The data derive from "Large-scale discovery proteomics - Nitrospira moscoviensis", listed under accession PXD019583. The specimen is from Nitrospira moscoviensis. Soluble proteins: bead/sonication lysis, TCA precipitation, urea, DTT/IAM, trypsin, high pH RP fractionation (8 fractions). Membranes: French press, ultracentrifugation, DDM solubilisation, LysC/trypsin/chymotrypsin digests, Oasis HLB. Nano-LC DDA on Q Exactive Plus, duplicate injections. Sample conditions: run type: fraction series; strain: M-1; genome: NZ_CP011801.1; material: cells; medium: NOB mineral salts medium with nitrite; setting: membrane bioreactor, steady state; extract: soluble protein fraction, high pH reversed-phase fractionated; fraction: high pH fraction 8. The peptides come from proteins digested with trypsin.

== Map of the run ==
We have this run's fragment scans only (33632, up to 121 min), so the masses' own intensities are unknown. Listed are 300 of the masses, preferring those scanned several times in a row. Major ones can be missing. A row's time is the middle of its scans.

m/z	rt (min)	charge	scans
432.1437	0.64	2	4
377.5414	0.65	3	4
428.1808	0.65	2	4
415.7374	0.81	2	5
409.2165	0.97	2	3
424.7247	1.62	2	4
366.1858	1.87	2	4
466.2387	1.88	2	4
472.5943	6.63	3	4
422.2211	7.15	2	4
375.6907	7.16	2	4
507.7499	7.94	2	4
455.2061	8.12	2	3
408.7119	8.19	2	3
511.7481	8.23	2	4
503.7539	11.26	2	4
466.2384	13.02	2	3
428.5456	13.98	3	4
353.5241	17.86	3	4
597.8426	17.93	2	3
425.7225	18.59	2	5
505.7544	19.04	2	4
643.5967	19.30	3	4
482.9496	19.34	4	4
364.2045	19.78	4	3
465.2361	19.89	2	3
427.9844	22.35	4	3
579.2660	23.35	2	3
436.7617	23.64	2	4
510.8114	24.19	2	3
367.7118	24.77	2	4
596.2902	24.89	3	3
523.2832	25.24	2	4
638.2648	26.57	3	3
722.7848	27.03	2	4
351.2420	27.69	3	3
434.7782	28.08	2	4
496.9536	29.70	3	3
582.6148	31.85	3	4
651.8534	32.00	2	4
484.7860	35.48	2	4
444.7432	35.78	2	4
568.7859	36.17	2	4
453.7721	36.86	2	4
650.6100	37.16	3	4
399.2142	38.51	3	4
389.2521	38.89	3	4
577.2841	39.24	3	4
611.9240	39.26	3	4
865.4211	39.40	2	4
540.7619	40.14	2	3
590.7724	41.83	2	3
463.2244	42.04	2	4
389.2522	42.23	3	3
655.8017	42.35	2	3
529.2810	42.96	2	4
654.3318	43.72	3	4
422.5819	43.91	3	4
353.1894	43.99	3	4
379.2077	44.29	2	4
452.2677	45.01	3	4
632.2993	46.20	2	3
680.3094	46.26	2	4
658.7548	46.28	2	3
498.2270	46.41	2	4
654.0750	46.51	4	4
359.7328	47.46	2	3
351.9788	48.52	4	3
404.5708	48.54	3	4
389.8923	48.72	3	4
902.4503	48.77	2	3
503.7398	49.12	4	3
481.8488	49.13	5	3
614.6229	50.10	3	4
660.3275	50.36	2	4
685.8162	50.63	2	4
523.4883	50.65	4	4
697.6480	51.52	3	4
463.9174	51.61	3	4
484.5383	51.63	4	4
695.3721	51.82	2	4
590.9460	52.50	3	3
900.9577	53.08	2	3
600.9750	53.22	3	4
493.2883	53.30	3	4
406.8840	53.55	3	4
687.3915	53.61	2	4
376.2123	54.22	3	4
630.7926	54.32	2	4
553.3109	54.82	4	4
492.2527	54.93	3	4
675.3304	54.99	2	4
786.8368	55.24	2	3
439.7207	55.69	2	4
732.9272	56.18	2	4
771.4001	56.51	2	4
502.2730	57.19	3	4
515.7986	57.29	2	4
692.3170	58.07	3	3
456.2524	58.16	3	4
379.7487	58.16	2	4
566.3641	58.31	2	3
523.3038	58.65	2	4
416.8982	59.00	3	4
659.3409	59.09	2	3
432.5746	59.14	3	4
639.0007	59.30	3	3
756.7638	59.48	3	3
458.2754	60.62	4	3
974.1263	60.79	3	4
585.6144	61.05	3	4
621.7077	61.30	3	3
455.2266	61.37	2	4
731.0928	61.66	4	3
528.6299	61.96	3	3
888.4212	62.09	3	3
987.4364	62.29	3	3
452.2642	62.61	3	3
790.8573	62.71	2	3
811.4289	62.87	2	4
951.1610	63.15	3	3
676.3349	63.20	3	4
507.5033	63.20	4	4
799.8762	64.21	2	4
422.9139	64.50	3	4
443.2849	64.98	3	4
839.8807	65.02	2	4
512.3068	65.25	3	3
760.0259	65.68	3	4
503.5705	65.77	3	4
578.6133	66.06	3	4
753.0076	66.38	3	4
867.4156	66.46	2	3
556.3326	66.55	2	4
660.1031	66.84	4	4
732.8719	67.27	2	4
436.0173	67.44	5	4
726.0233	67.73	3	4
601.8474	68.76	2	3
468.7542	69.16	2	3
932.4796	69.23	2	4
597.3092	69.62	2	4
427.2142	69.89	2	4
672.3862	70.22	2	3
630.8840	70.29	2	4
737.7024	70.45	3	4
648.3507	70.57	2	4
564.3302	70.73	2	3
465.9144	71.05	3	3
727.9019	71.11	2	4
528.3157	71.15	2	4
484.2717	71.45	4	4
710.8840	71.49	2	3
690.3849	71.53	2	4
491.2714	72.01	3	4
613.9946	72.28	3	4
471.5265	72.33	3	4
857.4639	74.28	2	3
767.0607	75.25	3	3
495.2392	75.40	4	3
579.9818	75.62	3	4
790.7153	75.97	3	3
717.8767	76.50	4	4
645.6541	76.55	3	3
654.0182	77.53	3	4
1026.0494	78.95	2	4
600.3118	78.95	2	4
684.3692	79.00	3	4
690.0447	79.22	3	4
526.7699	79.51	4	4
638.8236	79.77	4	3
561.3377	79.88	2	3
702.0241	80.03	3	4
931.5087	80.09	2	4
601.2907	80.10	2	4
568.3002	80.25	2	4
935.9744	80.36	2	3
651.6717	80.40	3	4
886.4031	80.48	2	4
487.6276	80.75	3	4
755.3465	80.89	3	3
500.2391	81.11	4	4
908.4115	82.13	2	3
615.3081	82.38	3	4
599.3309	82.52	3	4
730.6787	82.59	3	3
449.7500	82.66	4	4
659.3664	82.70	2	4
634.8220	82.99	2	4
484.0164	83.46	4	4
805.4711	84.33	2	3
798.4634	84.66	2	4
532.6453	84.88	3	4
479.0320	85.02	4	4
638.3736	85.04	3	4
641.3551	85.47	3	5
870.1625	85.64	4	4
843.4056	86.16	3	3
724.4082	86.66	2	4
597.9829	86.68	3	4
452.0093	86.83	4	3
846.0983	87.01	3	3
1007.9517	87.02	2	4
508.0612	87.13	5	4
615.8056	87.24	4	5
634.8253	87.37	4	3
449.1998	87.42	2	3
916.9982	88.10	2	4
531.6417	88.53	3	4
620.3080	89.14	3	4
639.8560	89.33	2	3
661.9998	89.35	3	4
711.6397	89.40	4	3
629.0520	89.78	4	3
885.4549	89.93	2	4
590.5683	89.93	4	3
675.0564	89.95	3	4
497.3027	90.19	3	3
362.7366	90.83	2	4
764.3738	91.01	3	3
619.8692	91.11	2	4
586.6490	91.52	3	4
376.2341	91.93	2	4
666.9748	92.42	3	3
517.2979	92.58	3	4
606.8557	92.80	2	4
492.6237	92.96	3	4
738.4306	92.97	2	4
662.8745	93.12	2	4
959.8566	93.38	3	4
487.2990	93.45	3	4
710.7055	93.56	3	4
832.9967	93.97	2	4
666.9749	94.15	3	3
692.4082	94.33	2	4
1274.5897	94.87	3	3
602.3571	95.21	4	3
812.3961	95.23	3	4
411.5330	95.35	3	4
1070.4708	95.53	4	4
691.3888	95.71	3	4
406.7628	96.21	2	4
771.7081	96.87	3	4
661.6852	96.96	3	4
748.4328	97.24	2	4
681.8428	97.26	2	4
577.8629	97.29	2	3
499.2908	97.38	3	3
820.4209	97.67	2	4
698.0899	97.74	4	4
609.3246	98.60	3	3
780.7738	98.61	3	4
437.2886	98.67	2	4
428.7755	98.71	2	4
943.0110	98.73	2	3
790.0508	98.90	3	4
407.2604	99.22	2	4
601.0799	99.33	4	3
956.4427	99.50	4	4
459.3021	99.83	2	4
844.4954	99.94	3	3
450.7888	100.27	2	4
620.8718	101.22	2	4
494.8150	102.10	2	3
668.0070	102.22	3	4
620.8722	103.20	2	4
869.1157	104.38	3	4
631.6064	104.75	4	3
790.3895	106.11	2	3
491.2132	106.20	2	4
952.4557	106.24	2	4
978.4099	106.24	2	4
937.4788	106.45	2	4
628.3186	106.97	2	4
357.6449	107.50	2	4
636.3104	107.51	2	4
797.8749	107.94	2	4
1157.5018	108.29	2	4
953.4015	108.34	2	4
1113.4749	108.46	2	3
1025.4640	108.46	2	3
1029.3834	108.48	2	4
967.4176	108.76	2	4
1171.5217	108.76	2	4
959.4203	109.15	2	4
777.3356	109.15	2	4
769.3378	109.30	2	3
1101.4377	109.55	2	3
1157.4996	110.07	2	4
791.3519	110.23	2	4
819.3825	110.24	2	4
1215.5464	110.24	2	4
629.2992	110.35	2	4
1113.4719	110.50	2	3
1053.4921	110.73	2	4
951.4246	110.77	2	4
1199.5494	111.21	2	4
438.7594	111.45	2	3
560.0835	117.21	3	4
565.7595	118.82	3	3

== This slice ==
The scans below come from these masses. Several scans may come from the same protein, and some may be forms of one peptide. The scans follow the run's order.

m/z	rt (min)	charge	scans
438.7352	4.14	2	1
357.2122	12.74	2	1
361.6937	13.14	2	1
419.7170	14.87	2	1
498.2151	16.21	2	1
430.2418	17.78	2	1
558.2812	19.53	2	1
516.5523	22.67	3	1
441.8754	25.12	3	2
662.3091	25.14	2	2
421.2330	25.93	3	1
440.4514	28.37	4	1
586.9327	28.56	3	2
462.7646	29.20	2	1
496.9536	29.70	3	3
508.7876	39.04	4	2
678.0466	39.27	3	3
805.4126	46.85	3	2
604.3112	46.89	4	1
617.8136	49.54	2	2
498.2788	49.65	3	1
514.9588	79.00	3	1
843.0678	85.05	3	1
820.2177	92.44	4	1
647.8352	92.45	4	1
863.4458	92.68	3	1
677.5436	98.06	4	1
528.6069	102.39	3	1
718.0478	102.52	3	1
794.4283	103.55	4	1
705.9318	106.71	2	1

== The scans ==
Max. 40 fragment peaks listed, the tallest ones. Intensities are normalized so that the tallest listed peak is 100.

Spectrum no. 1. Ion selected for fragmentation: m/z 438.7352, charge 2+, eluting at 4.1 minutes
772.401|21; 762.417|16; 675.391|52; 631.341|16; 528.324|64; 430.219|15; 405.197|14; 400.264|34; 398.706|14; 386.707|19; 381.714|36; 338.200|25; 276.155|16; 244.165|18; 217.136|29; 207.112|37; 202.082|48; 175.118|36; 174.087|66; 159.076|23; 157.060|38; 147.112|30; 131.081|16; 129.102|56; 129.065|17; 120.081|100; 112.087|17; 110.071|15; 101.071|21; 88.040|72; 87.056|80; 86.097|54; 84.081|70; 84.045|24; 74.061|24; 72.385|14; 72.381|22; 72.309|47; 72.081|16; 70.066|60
Peak identities: y1+ +K (147.11) | y2+ +P (244.17) | y3+ +R (400.26) | y4+ +Q (528.32) | y5+ +F (675.39) | y5++ (338.20) | y6+ +S (762.42) | y6++ (381.71) | b2+ +NS (202.08) | y1-H2O+ (129.10) | a1+ (87.06) | a2+ (174.09) | prec-NH3++ (430.22) | immonium P (70.07) | immonium Q-NH3 (84.05) | immonium K-NH3 (84.08) | immonium Q (101.07) | immonium R-NH3 (112.09) | immonium F (120.08)
Best hit: NSFQRPK
Reliability: high

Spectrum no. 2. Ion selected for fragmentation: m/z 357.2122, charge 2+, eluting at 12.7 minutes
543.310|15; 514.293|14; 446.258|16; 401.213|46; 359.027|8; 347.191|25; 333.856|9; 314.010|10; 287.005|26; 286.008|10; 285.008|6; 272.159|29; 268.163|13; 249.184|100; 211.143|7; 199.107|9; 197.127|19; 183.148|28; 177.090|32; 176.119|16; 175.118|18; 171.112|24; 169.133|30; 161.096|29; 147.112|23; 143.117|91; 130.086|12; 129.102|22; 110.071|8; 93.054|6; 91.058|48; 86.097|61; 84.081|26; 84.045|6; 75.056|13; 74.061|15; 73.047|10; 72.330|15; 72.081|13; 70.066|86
Peak identities: y1+ +K (147.11) | y3+ +AE (347.19) | y4+ +V (446.26) | y5+ +P (543.31) | y5++ (272.16) | b2+ +GI (171.11) | b3+ +P (268.16) | y1-H2O+ (129.10) | y1-NH3+ (130.09) | a2+ (143.12) | int(PV-CO) (169.13) | int(IP-CO) (183.15) | int(PV) (197.13) | int(IP) (211.14) | immonium P (70.07) | immonium V (72.08) | immonium E-H2O (84.05) | immonium K-NH3 (84.08) | immonium L/I (86.10)
Best hit: GIPVAEK
Reliability: fairly high

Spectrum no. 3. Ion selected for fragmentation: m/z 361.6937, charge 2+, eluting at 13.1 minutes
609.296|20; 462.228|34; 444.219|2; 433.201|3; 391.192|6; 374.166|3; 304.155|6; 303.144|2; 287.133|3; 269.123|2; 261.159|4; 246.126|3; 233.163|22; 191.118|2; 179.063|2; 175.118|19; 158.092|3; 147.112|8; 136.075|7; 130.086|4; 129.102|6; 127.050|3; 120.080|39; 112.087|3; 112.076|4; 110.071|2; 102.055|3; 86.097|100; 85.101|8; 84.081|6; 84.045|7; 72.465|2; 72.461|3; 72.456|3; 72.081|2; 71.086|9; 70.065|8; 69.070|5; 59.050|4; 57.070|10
Peak identities: no ion series assigned
Best hit: unassigned

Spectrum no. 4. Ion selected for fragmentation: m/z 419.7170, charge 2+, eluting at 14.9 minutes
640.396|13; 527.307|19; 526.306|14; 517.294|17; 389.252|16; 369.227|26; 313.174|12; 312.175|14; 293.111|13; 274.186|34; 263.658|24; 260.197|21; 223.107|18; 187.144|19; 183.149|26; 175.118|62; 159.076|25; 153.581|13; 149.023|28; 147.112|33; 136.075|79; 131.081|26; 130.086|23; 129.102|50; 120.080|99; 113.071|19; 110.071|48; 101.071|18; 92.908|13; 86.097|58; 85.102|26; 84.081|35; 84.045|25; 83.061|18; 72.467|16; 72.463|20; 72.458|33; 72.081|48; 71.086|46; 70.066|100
Peak identities: y1+ +K (147.11) | y2+ +I (260.20) | y4+ +EQ (517.29) | b2+ +AS (159.08) | y1-H2O+ (129.10) | y1-NH3+ (130.09) | a2+ (131.08) | immonium E-H2O (84.05) | immonium K-NH3 (84.08) | immonium L/I (86.10) | immonium Q (101.07) | immonium Y (136.08)
Best hit: ASYEQIK
Reliability: fairly high

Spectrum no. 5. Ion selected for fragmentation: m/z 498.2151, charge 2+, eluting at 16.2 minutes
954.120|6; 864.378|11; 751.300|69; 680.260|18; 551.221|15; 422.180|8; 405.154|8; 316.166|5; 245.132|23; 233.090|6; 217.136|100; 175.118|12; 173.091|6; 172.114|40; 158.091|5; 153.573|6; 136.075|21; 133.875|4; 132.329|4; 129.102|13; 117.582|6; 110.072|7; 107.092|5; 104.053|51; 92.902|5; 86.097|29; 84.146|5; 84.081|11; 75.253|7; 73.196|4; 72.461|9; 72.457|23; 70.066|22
Peak identities: y1+ +R (175.12) | y3+ +SC(cam) (422.18) | y4+ +E (551.22) | y5+ +E (680.26) | y6+ +A (751.30) | y7+ +L (864.38) | b2+ +ML (245.13) | b3+ +A (316.17) | y1-NH3+ (158.09) | y3-NH3+ (405.15) | a2+ (217.14) | immonium L/I (86.10) | immonium M (104.05)
Best hit: MLAEESC(cam)R
Reliability: high

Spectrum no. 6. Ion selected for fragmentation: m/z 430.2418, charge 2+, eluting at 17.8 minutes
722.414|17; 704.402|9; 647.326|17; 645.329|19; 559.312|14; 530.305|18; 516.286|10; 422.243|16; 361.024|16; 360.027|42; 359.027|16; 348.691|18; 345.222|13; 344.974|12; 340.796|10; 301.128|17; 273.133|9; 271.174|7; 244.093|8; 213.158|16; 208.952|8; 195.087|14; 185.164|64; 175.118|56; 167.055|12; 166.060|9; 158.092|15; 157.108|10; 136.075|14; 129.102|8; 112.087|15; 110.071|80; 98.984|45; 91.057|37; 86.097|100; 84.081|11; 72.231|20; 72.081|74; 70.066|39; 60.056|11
Peak identities: y1+ +R (175.12) | y5+ (516.29) | y6+ +M (647.33) | b2+ +VL (213.16) | y1-H2O+ (157.11) | y1-NH3+ (158.09) | a2+ (185.16) | immonium V (72.08) | immonium L/I (86.10) | immonium R-NH3 (112.09)
Best hit: VLMAQAAR
Reliability: medium
Alternative assignments: HGITYLR, very low

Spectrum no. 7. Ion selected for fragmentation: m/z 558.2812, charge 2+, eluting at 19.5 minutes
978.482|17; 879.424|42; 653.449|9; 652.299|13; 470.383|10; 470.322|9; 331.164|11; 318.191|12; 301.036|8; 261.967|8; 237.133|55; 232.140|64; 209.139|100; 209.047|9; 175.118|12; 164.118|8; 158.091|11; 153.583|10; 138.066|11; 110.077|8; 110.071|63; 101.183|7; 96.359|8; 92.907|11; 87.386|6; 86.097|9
Peak identities: y1+ +R (175.12) | y2+ +G (232.14) | y6+ (652.30) | y8+ +VQ (879.42) | y9+ +V (978.48) | b2+ +HV (237.13) | y1-NH3+ (158.09) | b3-H2O+ (318.19) | a2+ (209.14) | immonium H (110.07)
Best hit: HVVQSAFDGR
Reliability: high

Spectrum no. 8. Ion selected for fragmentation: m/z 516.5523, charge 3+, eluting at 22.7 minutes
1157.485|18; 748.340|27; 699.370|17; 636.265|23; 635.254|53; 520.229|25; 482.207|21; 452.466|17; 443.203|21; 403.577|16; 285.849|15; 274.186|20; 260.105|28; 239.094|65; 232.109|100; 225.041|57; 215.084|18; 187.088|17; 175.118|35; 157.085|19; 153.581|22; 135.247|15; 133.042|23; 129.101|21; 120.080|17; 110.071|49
Peak identities: y1+ +R (175.12) | y4+ +NC(cam)A (520.23) | y5+ +D (635.25) | y6+ +I (748.34) | y7++ +H (443.20) | b2+ +C(cam)V (260.11) | y11-NH3++ (636.27) | a1+ (133.04) | a2+ (232.11) | immonium H (110.07)
Best hit: C(cam)VMGTNHIDNC(cam)AR
Reliability: high

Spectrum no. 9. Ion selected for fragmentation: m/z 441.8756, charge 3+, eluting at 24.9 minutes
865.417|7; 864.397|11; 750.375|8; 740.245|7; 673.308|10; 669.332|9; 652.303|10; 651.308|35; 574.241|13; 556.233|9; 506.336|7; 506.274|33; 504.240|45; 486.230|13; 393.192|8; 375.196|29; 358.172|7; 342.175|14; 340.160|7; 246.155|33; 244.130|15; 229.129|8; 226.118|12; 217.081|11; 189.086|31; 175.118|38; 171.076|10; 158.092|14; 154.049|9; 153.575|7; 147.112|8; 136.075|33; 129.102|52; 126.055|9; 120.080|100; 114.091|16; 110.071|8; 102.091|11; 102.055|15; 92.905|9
Peak identities: y1+ +R (175.12) | y2+ +A (246.16) | y3+ +E (375.20) | y4+ +E (504.24) | y5+ +F (651.31) | y6+ +V (750.38) | b2+ +SE (217.08) | b5+ +DKN (574.24) | b6+ +V (673.31) | y1-NH3+ (158.09) | y2-NH3+ (229.13) | y3-NH3+ (358.17) | y4-H2O+ (486.23) | b5-H2O+ (556.23) | a2+ (189.09) | int(DK) (244.13) | immonium E (102.06) | immonium F (120.08)
Best hit: SEDKNVFEEAR
Reliability: high

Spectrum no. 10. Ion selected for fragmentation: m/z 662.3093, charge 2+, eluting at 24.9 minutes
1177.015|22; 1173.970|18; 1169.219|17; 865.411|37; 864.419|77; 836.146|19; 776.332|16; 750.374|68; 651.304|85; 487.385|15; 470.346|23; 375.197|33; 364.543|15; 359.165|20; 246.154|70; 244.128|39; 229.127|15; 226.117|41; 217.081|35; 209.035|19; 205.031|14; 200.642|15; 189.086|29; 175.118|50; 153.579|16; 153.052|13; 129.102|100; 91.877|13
Same neutral mass as scan 9, at another charge and at about the same time. The peaks in common include scan 9's b2+, y1+, y2+, y3+, y5+ and y6+.
Peak identities: y1+ +R (175.12) | y2+ +A (246.15) | y3+ +E (375.20) | y5+ +FE (651.30) | y6+ +V (750.37) | y7+ +N (864.42) | b2+ +SE (217.08) | y2-NH3+ (229.13) | a2+ (189.09) | int(DK) (244.13)
Best hit: SEDKNVFEEAR
Reliability: high

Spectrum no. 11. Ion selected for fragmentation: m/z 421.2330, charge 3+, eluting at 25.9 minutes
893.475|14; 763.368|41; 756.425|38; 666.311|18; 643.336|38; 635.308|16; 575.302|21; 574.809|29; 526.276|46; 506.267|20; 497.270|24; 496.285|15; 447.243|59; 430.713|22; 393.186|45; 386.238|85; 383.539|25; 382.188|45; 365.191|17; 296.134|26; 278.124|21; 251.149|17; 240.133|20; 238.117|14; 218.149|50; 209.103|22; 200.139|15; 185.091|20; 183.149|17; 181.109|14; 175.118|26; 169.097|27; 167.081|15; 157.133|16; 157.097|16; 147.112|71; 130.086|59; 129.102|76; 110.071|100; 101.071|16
Peak identities: y1+ +K (147.11) | y2+ +A (218.15) | y4+ +PA (386.24) | y6+ +EQ (643.34) | y7+ +L (756.43) | y8+ +H (893.48) | y8++ (447.24) | y10++ +SA (526.28) | y11++ +P (574.81) | y11+++ (383.54) | b5+ (506.27) | y1-H2O+ (129.10) | y1-NH3+ (130.09) | y2-H2O+ (200.14) | y5-NH3+ (497.27) | a2+ (183.15) | int(PS-CO) (157.10) | int(PS-H2O) (167.08) | int(PA) (169.10) | int(AH-CO) (181.11) | int(PS) (185.09) | int(AH) (209.10) | int(PAA) (240.13) | int(HL) (251.15) | int(SAH-H2O) (278.12) | int(SAH) (296.13) | int(PSAH) (393.19) | int(PSAHLE) (635.31) | immonium Q (101.07) | immonium H (110.07)
Best hit: LPSAHLEQPAAK
Reliability: high

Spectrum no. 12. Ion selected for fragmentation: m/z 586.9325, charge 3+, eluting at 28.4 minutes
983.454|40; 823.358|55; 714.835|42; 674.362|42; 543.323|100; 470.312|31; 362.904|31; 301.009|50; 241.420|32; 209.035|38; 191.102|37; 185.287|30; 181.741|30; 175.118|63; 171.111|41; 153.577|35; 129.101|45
Peak identities: y1+ +R (175.12) | y5+ (543.32) | y6+ +M (674.36) | y9+ +GHD (983.45) | y13++ (714.84) | y15++ +GC(cam) (823.36) | b2+ +IG (171.11)
Best hit: IGC(cam)DDSKGHDMPASLR
Reliability: fairly high

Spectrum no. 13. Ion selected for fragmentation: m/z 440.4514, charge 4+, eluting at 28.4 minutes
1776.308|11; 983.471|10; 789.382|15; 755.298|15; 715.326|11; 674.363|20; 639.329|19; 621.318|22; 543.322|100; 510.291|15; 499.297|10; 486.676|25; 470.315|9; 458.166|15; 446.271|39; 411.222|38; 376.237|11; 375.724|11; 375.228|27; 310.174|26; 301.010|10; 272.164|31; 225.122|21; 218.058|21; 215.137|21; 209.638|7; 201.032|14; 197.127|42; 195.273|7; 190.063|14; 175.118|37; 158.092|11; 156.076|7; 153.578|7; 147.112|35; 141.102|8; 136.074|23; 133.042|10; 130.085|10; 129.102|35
Same neutral mass as scan 12, in a different charge state and at about the same time. Recurring here: scan 12's y1+, y5+, y6+ and y9+.
Peak identities: y1+ +R (175.12) | y3+ +SL (375.23) | y4+ +A (446.27) | y5+ +P (543.32) | y5++ (272.16) | y6+ +M (674.36) | y7+ +D (789.38) | y9+ +GH (983.47) | y1-NH3+ (158.09) | immonium C(cam) (133.04)
Best hit: IGC(cam)DDSKGHDMPASLR
Reliability: fairly high

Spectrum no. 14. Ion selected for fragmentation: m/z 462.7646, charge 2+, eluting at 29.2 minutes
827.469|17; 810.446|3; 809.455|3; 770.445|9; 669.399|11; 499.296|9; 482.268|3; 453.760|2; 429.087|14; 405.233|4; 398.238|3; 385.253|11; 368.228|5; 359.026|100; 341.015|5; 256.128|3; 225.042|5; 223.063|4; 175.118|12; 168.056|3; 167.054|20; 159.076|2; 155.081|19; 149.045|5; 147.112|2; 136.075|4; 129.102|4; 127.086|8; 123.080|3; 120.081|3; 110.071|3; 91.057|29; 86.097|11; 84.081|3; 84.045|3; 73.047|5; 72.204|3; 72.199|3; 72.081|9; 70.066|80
Peak identities: y1+ +R (175.12) | y3+ +PL (385.25) | y4+ +N (499.30) | y6+ +GI (669.40) | y7+ +T (770.45) | y8+ +G (827.47) | b2+ +PG (155.08) | b3+ +T (256.13) | y3-NH3+ (368.23) | y4-NH3+ (482.27) | y8-H2O+ (809.46) | y8-NH3+ (810.45) | y8-H2O++ (405.23) | a2+ (127.09) | prec-H2O++ (453.76) | int(GT) (159.08) | immonium P (70.07) | immonium L/I (86.10)
Best hit: PGTGINPLR
Reliability: high

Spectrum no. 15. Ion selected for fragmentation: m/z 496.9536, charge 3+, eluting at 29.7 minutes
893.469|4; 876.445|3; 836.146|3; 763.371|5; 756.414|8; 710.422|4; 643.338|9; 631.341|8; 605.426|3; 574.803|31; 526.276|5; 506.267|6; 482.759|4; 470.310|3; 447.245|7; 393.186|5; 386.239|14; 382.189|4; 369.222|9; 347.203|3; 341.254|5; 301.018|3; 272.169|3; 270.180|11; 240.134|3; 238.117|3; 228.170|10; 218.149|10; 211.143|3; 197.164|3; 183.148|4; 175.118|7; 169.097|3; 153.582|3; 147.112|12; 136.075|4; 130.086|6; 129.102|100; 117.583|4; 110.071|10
Compared with scan 11, the neutral mass is about 227.16 Da heavier. The peaks in common include that scan's y2+, y4+, y6+, y7+, y8+, y8++, y10++ and y11++.
Peak identities: y1+ +K (147.11) | y2+ +A (218.15) | y4+ +PA (386.24) | y6+ +EQ (643.34) | y7+ +L (756.41) | y8+ +H (893.47) | y8++ (447.25) | y9++ +A (482.76) | y10++ +S (526.28) | y11++ +P (574.80) | y12++ +L (631.34) | b2+ +VK (228.17) | b3+ +L (341.25) | y1-H2O+ (129.10) | y1-NH3+ (130.09) | y8-NH3+ (876.45) | b2-NH3+ (211.14) | int(PA) (169.10) | int(PAA) (240.13) | int(PSAH) (393.19) | int(PSAHL) (506.27) | immonium H (110.07)
Best hit: VKLPSAHLEQPAAK
Reliability: high

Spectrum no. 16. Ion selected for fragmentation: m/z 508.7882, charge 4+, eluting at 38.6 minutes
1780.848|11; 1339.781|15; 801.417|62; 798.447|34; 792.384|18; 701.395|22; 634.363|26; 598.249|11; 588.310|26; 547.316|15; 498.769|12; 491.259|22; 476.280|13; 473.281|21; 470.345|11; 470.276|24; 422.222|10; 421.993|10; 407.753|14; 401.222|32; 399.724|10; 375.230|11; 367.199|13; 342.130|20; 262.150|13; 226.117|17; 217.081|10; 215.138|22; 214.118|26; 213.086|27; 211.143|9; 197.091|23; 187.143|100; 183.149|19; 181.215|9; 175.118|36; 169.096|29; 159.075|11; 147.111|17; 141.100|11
Peak identities: y1+ +R (175.12) | y4+ +ALN (473.28) | y5+ +D (588.31) | y6+ +I (701.40) | y7+ +P (798.45) | y7++ (399.72) | y11++ (634.36) | b5-NH3++ (262.15) | int(PPFK) (470.28)
Best hit: KPDAKPQPPFKPIDALNR
Reliability: fairly high

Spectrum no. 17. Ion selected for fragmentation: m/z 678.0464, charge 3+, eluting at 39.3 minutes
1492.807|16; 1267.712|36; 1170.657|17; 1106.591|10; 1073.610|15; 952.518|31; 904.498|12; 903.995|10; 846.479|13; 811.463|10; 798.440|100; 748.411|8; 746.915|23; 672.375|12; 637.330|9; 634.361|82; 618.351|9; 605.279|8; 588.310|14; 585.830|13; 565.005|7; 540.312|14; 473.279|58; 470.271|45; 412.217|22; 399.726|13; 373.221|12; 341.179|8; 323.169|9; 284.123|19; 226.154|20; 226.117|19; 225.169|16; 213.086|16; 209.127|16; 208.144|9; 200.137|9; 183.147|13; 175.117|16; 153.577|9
Same neutral mass as scan 16, at another charge. The peaks in common include that scan's y1+, y4+, y5+, y7+, y7++ and y11++.
Peak identities: y1+ +R (175.12) | y4+ +ALN (473.28) | y5+ +D (588.31) | y7+ +PI (798.44) | y7++ (399.73) | y9+ +FK (1073.61) | y10+ +P (1170.66) | y10++ (585.83) | y11+ +P (1267.71) | y11++ (634.36) | y13+ +PQ (1492.81) | y13++ (746.92) | y15++ +AK (846.48) | y16++ +D (904.00) | y17++ +P (952.52) | b2+ +KP (226.15) | b3+ +D (341.18) | b4+ +A (412.22) | b5+ +K (540.31) | b10+ (1106.59) | b2-H2O+ (208.14) | b2-NH3+ (209.13) | b3-H2O+ (323.17) | prec-NH3+++ (672.38) | int(AK) (200.14) | int(PD) (213.09) | int(PQ) (226.12) | int(PDA) (284.12) | int(PFK) (373.22) | int(PPFK) (470.27) | int(PDAKPQ) (637.33) | y16++ isotope (904.50)
Best hit: KPDAKPQPPFKPIDALNR
Reliability: high

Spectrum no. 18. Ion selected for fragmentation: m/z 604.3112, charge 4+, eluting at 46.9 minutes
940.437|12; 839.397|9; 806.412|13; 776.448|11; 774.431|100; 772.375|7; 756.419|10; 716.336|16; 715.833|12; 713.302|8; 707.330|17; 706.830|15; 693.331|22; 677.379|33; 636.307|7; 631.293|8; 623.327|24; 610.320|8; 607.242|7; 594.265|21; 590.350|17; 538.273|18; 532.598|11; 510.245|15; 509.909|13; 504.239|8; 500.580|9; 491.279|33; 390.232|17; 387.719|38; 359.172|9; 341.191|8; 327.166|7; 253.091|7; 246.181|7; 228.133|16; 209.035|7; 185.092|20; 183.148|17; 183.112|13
Peak identities: y2+ +VK (246.18) | y4+ +GS (390.23) | y5+ +T (491.28) | y6+ +V (590.35) | y7+ +S (677.38) | y8+ +P (774.43) | y8++ (387.72) | b2+ +LN (228.13) | b5+ +NHD (594.27) | b6+ +V (693.33) | b7+ +L (806.41) | b12++ (715.83) | b13+++ +P (509.91) | y8-H2O+ (756.42) | b12-H2O++ (706.83) | int(PS) (185.09) | int(HD) (253.09) | b13+++ isotope (510.25) | b12-H2O++ isotope (707.33) | b12++ isotope (716.34)
Best hit: LNNHDVLHDEKDPLPSVTGSVK
Reliability: high

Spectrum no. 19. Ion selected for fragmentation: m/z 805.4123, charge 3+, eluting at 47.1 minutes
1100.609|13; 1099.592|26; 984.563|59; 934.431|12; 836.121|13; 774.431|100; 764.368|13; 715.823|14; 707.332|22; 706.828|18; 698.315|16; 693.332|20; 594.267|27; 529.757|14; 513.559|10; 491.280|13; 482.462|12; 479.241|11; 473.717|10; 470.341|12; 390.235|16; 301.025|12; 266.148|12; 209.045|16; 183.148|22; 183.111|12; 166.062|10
Same neutral mass as scan 18, in a different charge state and at about the same time. Recurring here: that scan's b5+, b6+, b12++, y4+, y5+ and y8+.
Peak identities: y4+ (390.24) | y5+ +T (491.28) | y8+ +PSV (774.43) | y10+ +PL (984.56) | y11+ +D (1099.59) | b4+ (479.24) | b5+ +D (594.27) | b6+ +V (693.33) | b9++ +LHD (529.76) | b12++ +EKD (715.82) | b13++ +P (764.37) | b12-H2O++ (706.83) | b12-NH3++ (707.33)
Best hit: LNNHDVLHDEKDPLPSVTGSVK
Reliability: fairly high

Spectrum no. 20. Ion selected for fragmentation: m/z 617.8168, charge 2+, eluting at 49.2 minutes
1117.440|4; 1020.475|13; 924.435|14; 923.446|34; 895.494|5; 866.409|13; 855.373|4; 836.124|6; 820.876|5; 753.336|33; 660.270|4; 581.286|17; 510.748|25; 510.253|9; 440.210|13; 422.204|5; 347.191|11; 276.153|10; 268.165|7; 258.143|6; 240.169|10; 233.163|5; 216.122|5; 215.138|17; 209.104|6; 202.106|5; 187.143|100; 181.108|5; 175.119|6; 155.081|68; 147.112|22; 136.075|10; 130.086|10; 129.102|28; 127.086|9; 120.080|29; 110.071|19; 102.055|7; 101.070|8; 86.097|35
Peak identities: y1+ +K (147.11) | y2+ +E (276.15) | y3+ +A (347.19) | y4+ +Y (510.25) | y5+ +A (581.29) | y7+ +GD (753.34) | y9+ +GI (923.45) | y10++ +P (510.75) | b2+ +TL (215.14) | y1-H2O+ (129.10) | y1-NH3+ (130.09) | y2-H2O+ (258.14) | a2+ (187.14) | int(PG-CO) (127.09) | int(PG) (155.08) | int(LPG) (268.17) | int(PGIGD) (440.21) | immonium L/I (86.10) | immonium E (102.06) | immonium Y (136.08)
Best hit: TLPGIGDAYAEK
Reliability: high

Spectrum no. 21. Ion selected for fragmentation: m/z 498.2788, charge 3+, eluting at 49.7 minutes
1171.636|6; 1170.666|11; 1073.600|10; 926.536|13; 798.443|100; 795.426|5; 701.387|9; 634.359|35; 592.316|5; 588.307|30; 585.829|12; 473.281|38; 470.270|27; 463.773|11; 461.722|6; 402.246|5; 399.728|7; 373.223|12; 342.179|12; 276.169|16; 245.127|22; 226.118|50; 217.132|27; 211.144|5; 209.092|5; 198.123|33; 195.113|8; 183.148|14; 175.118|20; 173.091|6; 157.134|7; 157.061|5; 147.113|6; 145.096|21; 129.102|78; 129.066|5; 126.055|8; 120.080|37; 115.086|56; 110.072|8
Relative to scan 17, this peptide measures about 539.30 Da lighter. Recurring here: scan 17's y4+, y5+, y7+, y7++, y9+, y10+, y10++ and y11++.
Peak identities: y1+ +R (175.12) | y3+ +LN (402.25) | y4+ +A (473.28) | y5+ +D (588.31) | y6+ +I (701.39) | y7+ +P (798.44) | y7++ (399.73) | y8+ +K (926.54) | y8++ (463.77) | y9+ +F (1073.60) | y10+ +P (1170.67) | y10++ (585.83) | y11++ +P (634.36) | b2+ +PQ (226.12) | b2-NH3+ (209.09) | a2+ (198.12) | int(PI-CO) (183.15) | int(PP) (195.11) | int(PI) (211.14) | int(PF-CO) (217.13) | int(PF) (245.13) | int(FK) (276.17) | int(PPF) (342.18) | int(PFK) (373.22) | immonium F (120.08)
Best hit: PQPPFKPIDALNR
Reliability: high

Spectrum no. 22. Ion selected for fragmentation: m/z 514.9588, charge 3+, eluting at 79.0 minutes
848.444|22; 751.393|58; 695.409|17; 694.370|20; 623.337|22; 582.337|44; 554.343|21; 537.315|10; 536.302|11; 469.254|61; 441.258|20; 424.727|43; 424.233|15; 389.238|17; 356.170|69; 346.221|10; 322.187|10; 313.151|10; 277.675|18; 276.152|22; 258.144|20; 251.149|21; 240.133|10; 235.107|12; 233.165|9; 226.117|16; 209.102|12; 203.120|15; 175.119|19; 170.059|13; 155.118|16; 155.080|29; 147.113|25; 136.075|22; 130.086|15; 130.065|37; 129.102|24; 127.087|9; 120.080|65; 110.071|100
Peak identities: y1+ +K (147.11) | y2+ +E (276.15) | y3+ +L (389.24) | y4+ +F (536.30) | y5+ +S (623.34) | y6+ +A (694.37) | y7+ +G (751.39) | y8+ +P (848.44) | y8++ (424.73) | b3+ +FAH (356.17) | b4+ +L (469.25) | b5+ +L (582.34) | y1-H2O+ (129.10) | y1-NH3+ (130.09) | y2-H2O+ (258.14) | a4+ (441.26) | a5+ (554.34) | int(PG-CO) (127.09) | int(PG) (155.08) | int(AH) (209.10) | int(PGA) (226.12) | int(SF) (235.11) | int(HL) (251.15) | int(PGAS) (313.15) | int(AHL) (322.19) | immonium H (110.07) | immonium F (120.08)
Best hit: FAHLLLPGASFLEK
Reliability: high

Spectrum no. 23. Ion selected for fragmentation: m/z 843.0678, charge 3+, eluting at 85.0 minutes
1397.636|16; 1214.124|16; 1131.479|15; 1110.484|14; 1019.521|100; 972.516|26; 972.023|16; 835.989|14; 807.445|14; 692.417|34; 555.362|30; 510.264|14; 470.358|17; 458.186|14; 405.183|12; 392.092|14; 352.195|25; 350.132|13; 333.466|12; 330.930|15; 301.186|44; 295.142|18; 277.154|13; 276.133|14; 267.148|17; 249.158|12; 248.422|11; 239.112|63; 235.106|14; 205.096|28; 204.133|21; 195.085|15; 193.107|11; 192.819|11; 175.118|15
Peak identities: y1+ +R (175.12) | y5+ (555.36) | y6+ +H (692.42) | y7+ +D (807.45) | y9+ +PD (1019.52) | y9++ (510.26) | b2+ +FG (205.10) | b3+ +A (276.13) | int(SFD) (350.13) | int(EEAQ) (458.19)
Best hit: FGAEEAQLEASFDIPDDHPVLAR
Reliability: fairly high

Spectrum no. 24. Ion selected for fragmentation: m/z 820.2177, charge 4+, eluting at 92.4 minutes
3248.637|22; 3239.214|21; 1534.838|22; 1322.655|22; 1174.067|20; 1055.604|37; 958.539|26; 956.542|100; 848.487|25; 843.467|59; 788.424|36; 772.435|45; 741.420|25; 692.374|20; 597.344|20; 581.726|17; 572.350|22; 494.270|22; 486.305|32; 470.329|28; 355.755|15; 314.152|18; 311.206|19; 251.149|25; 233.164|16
Peak identities: y5+ (572.35) | y7+ +AE (772.44) | y8+ +A (843.47) | y9+ +I (956.54) | y10+ +V (1055.60) | y15+ (1534.84) | b5+ (494.27) | b8+ +LQL (848.49) | int(IH) (251.15)
Best hit: AATIHLQLKPGTNVALLN(deam)GLGHVIAAEGLLNR via the M+2 peak
Reliability: medium
Alternative assignments: AATIHLQLKPGTN(deam)VALLNGLGHVIAAEGLLNR via the M+2 peak, very low

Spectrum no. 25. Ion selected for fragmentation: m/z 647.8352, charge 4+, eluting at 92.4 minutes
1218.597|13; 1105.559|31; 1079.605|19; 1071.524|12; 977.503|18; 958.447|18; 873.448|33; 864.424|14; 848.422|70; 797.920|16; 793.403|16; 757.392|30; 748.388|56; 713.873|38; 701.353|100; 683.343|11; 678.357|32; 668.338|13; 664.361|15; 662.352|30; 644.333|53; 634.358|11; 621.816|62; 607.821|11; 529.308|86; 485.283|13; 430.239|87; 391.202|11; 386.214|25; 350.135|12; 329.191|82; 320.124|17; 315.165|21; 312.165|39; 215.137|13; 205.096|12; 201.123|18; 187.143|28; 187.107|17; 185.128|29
Peak identities: y3+ +PGR (329.19) | y4+ +T (430.24) | y5+ +V (529.31) | y6+ +D (644.33) | y7+ +G (701.35) | y8+ +F (848.42) | b3+ +KAD (315.17) | b6+ +YAL (662.35) | b8+ +MA (864.42) | b9+ +L (977.50) | b10+ +Q (1105.56) | b11++ +H (621.82) | b12++ +I (678.36) | b13++ +A (713.87) | b14++ +S (757.39) | y3-NH3+ (312.17) | y7-H2O+ (683.34) | b14-H2O++ (748.39) | b15-H2O++ (797.92) | b20-NH3++ (1071.52) | int(AL) (185.13) | int(SV) (187.11) | int(VT) (201.12) | int(FG) (205.10) | int(FGD) (320.12) | int(ADY) (350.14)
Best hit: KADYALMALQHIASVQFGDVTPGR
Reliability: high

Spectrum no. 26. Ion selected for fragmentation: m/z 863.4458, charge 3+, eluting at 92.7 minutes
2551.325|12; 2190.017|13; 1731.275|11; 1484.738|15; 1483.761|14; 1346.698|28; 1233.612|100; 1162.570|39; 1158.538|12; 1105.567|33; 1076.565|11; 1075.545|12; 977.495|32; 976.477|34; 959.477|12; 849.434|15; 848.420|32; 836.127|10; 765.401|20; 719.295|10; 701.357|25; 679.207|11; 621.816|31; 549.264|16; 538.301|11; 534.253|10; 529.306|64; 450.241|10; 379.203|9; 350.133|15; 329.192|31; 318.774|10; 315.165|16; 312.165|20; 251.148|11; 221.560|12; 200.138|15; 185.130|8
Same neutral mass as scan 25, in a different charge state and at about the same time. Recurring here: that scan's b3+, b9+, b10+, b11++, y3+, y5+, y7+ and y8+.
Peak identities: y3+ +PGR (329.19) | y5+ +VT (529.31) | y7+ +GD (701.36) | y8+ +F (848.42) | y9+ +Q (976.48) | y10+ +V (1075.55) | y11+ +S (1162.57) | y12+ +A (1233.61) | y13+ +I (1346.70) | y14+ +H (1483.76) | b2+ +KA (200.14) | b3+ +D (315.17) | b5+ +YA (549.26) | b9+ (977.50) | b10+ +Q (1105.57) | b11++ +H (621.82) | y3-NH3+ (312.17) | int(HI) (251.15) | int(ADY) (350.13) | int(ALQH) (450.24)
Best hit: KADYALMALQHIASVQFGDVTPGR
Reliability: high

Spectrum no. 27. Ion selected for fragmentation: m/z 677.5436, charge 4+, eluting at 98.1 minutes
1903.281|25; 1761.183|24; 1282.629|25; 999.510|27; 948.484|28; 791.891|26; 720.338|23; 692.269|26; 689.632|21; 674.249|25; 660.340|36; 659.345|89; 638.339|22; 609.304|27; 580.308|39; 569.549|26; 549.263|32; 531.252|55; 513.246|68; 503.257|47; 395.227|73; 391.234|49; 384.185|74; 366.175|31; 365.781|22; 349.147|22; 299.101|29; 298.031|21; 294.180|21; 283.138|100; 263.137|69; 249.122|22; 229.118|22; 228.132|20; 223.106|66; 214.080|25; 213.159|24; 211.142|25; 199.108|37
Peak identities: no ion series assigned
Best hit: unassigned

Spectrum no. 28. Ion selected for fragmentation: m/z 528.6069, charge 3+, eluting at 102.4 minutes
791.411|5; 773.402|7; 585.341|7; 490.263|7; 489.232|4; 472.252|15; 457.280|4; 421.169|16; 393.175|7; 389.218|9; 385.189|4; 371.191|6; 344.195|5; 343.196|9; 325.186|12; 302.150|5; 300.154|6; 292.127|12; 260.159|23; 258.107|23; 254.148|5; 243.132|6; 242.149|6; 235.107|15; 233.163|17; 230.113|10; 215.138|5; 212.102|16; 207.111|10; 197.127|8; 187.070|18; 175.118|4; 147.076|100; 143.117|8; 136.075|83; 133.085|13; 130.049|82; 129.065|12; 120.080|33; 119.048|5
Peak identities: y1+ +Q (147.08) | y2+ +I (260.16) | b3+ +FLQ (389.22) | b4+ +T (490.26) | b7+ +IMG (791.41) | y1-H2O+ (129.07) | y1-NH3+ (130.05) | y2-H2O+ (242.15) | y2-NH3+ (243.13) | y3-H2O+ (371.19) | b4-H2O+ (472.25) | b5-H2O+ (585.34) | b7-H2O+ (773.40) | a2+ (233.16) | int(GE) (187.07) | int(TI-H2O) (197.13) | int(YA-CO) (207.11) | int(QT-H2O) (212.10) | int(TI) (215.14) | int(QT) (230.11) | int(YA) (235.11) | int(AGE) (258.11) | int(YAG) (292.13) | int(GEI) (300.15) | int(IMG) (302.15) | int(LQT-H2O) (325.19) | int(LQT) (343.20) | int(YAGE) (421.17) | immonium F (120.08) | immonium Y (136.08)
Best hit: FLQTIMGIYAGEIQ
Reliability: fairly high

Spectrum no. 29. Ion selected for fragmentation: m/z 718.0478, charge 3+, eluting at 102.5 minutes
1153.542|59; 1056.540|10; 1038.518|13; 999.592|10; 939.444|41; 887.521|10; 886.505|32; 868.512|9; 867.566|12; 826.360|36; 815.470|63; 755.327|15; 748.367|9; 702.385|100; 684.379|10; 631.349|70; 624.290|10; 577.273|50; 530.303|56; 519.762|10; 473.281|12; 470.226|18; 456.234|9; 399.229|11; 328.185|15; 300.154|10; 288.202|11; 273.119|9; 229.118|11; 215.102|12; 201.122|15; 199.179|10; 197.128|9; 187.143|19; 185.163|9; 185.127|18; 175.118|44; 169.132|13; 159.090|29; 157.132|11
Peak identities: y1+ +R (175.12) | y4+ +NIA (473.28) | y5+ +G (530.30) | y6+ +T (631.35) | y7+ +A (702.39) | y8+ +L (815.47) | y9+ +A (886.51) | y10+ +L (999.59) | b6+ (624.29) | b7+ +M (755.33) | b8+ +A (826.36) | b9+ +L (939.44) | b9++ (470.23) | b10+ +V (1038.52) | b10++ (519.76) | b11+ +D (1153.54) | b11++ (577.27) | y7-H2O+ (684.38) | y8-H2O++ (399.23) | int(AL-CO) (157.13) | int(AL) (185.13) | int(DL-CO) (201.12) | int(VD) (215.10) | int(DL) (229.12) | int(TGN) (273.12) | int(DLA) (300.15) | int(LVD) (328.19) | immonium W (159.09)
Best hit: WGSHGVMALVDLALATGNIAR
Reliability: high

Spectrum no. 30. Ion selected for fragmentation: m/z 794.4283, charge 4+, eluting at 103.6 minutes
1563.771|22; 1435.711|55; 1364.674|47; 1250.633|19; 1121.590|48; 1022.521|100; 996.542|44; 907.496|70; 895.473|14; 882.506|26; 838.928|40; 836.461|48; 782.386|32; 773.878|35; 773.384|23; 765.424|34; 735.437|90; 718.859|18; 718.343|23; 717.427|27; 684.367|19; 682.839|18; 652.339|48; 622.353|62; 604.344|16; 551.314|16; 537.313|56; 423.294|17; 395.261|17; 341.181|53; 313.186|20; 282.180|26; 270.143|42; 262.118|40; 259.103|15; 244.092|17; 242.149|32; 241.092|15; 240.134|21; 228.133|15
Peak identities: no ion series assigned
Best hit: none found

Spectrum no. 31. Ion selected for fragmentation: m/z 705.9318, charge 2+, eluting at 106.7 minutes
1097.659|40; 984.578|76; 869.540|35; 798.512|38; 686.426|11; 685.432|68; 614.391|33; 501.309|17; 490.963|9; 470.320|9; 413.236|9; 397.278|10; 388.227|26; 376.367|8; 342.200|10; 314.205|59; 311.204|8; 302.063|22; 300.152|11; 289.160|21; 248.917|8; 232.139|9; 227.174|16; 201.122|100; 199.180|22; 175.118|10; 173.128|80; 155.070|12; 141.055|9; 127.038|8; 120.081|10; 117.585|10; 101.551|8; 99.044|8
Peak identities: y1+ +R (175.12) | y2+ +G (232.14) | y3+ +G (289.16) | y4+ +V (388.23) | y5+ +L (501.31) | y6+ +L (614.39) | y7+ +A (685.43) | y8+ +I (798.51) | y9+ +A (869.54) | y10+ +D (984.58) | y11+ +I (1097.66) | b2+ +SL (201.12) | b3+ +L (314.21) | a2+ (173.13) | int(LL-CO) (199.18) | int(LL) (227.17) | int(IDA) (300.15) | int(LID) (342.20) | int(ALLV) (397.28) | int(LIDA) (413.24)
Best hit: SLLIDAIALLVGGR
Reliability: high

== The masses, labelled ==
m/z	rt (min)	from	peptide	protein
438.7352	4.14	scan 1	NSFQRPK	fbaB
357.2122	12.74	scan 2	GIPVAEK	Uncharacterized protein (A0A0K2G984)
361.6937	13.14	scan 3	unknown	-
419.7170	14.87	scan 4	ASYEQIK	Helix-hairpin-helix domain-containing protein (A0A0K2GCG8)
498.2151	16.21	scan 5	MLAEESC(cam)R	Lipoprotein (A0A0K2GHH9)
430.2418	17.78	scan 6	VLMAQAAR (uncertain)	nadB, if the peptide is right
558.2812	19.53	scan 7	HVVQSAFDGR	fbaB
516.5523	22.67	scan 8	C(cam)VMGTNHIDNC(cam)AR	fdsA
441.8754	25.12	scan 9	SEDKNVFEEAR	fbaB
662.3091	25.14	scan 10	SEDKNVFEEAR	fbaB
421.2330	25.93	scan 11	LPSAHLEQPAAK	fbaB
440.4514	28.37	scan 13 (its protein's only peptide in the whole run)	IGC(cam)DDSKGHDMPASLR	Uncharacterized protein (A0A0K2GHK7) (rests on one peptide)
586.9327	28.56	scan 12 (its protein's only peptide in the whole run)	IGC(cam)DDSKGHDMPASLR	Uncharacterized protein (A0A0K2GHK7) (rests on one peptide)
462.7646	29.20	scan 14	PGTGINPLR	fdsA
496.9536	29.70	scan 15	VKLPSAHLEQPAAK	fbaB
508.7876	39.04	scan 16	KPDAKPQPPFKPIDALNR	Uncharacterized protein (A0A0K2G984)
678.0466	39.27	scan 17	KPDAKPQPPFKPIDALNR	Uncharacterized protein (A0A0K2G984)
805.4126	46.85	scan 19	LNNHDVLHDEKDPLPSVTGSVK	fbaB
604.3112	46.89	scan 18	LNNHDVLHDEKDPLPSVTGSVK	fbaB
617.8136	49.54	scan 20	TLPGIGDAYAEK	Helix-hairpin-helix domain-containing protein (A0A0K2GCG8)
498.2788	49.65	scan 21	PQPPFKPIDALNR	Uncharacterized protein (A0A0K2G984)
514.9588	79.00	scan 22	FAHLLLPGASFLEK	fdsA
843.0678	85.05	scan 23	FGAEEAQLEASFDIPDDHPVLAR	recN
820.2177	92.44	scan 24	AATIHLQLKPGTNVALLN(deam)GLGHVIAAEGLLNR via the M+2 peak (uncertain)	fdsA
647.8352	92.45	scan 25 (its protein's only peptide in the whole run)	KADYALMALQHIASVQFGDVTPGR	Putative Transcription factor IscR (A0A0K2GIK0) (rests on one peptide)
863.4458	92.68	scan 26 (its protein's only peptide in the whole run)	KADYALMALQHIASVQFGDVTPGR	Putative Transcription factor IscR (A0A0K2GIK0) (rests on one peptide)
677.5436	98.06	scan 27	unknown	-
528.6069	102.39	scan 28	FLQTIMGIYAGEIQ	fbaB
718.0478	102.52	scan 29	WGSHGVMALVDLALATGNIAR	fdsA
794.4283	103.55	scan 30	unknown	-
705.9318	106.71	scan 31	SLLIDAIALLVGGR	recN

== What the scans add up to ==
- Scans 1, 7, 9, 10, 11, 15, 18, 19 and 28: 7 peptides of fructose-bisphosphate aldolase (fbaB, A0A0K2GFX6). These scans cover residues 103-124, 205-218, 237-246, 257-267, 282-288 and 294-307 of its 307 residues.
- Scans 2, 16, 17 and 21: 3 peptides of Uncharacterized protein (NITMOv2_0736, A0A0K2G984). These scans cover residues 161-167 and 263-280 of its 323 residues.
- Scans 4 and 20: 2 peptides of Helix-hairpin-helix domain-containing protein (NITMOv2_2227, A0A0K2GCG8). These scans cover residues 54-65 and 87-93 of its 101 residues.
- Scans 8, 14, 22, 24 and 29: 5 peptides of Formate dehydrogenase, alpha subunit (fdsA, A0A0K2GHV6). These scans cover residues 337-349, 422-453, 515-544 and 648-661 of its 916 residues.
- Scans 23 and 31: 2 peptides of DNA repair protein RecN (recN, A0A0K2GA97). These scans cover residues 36-49 and 57-79 of its 559 residues.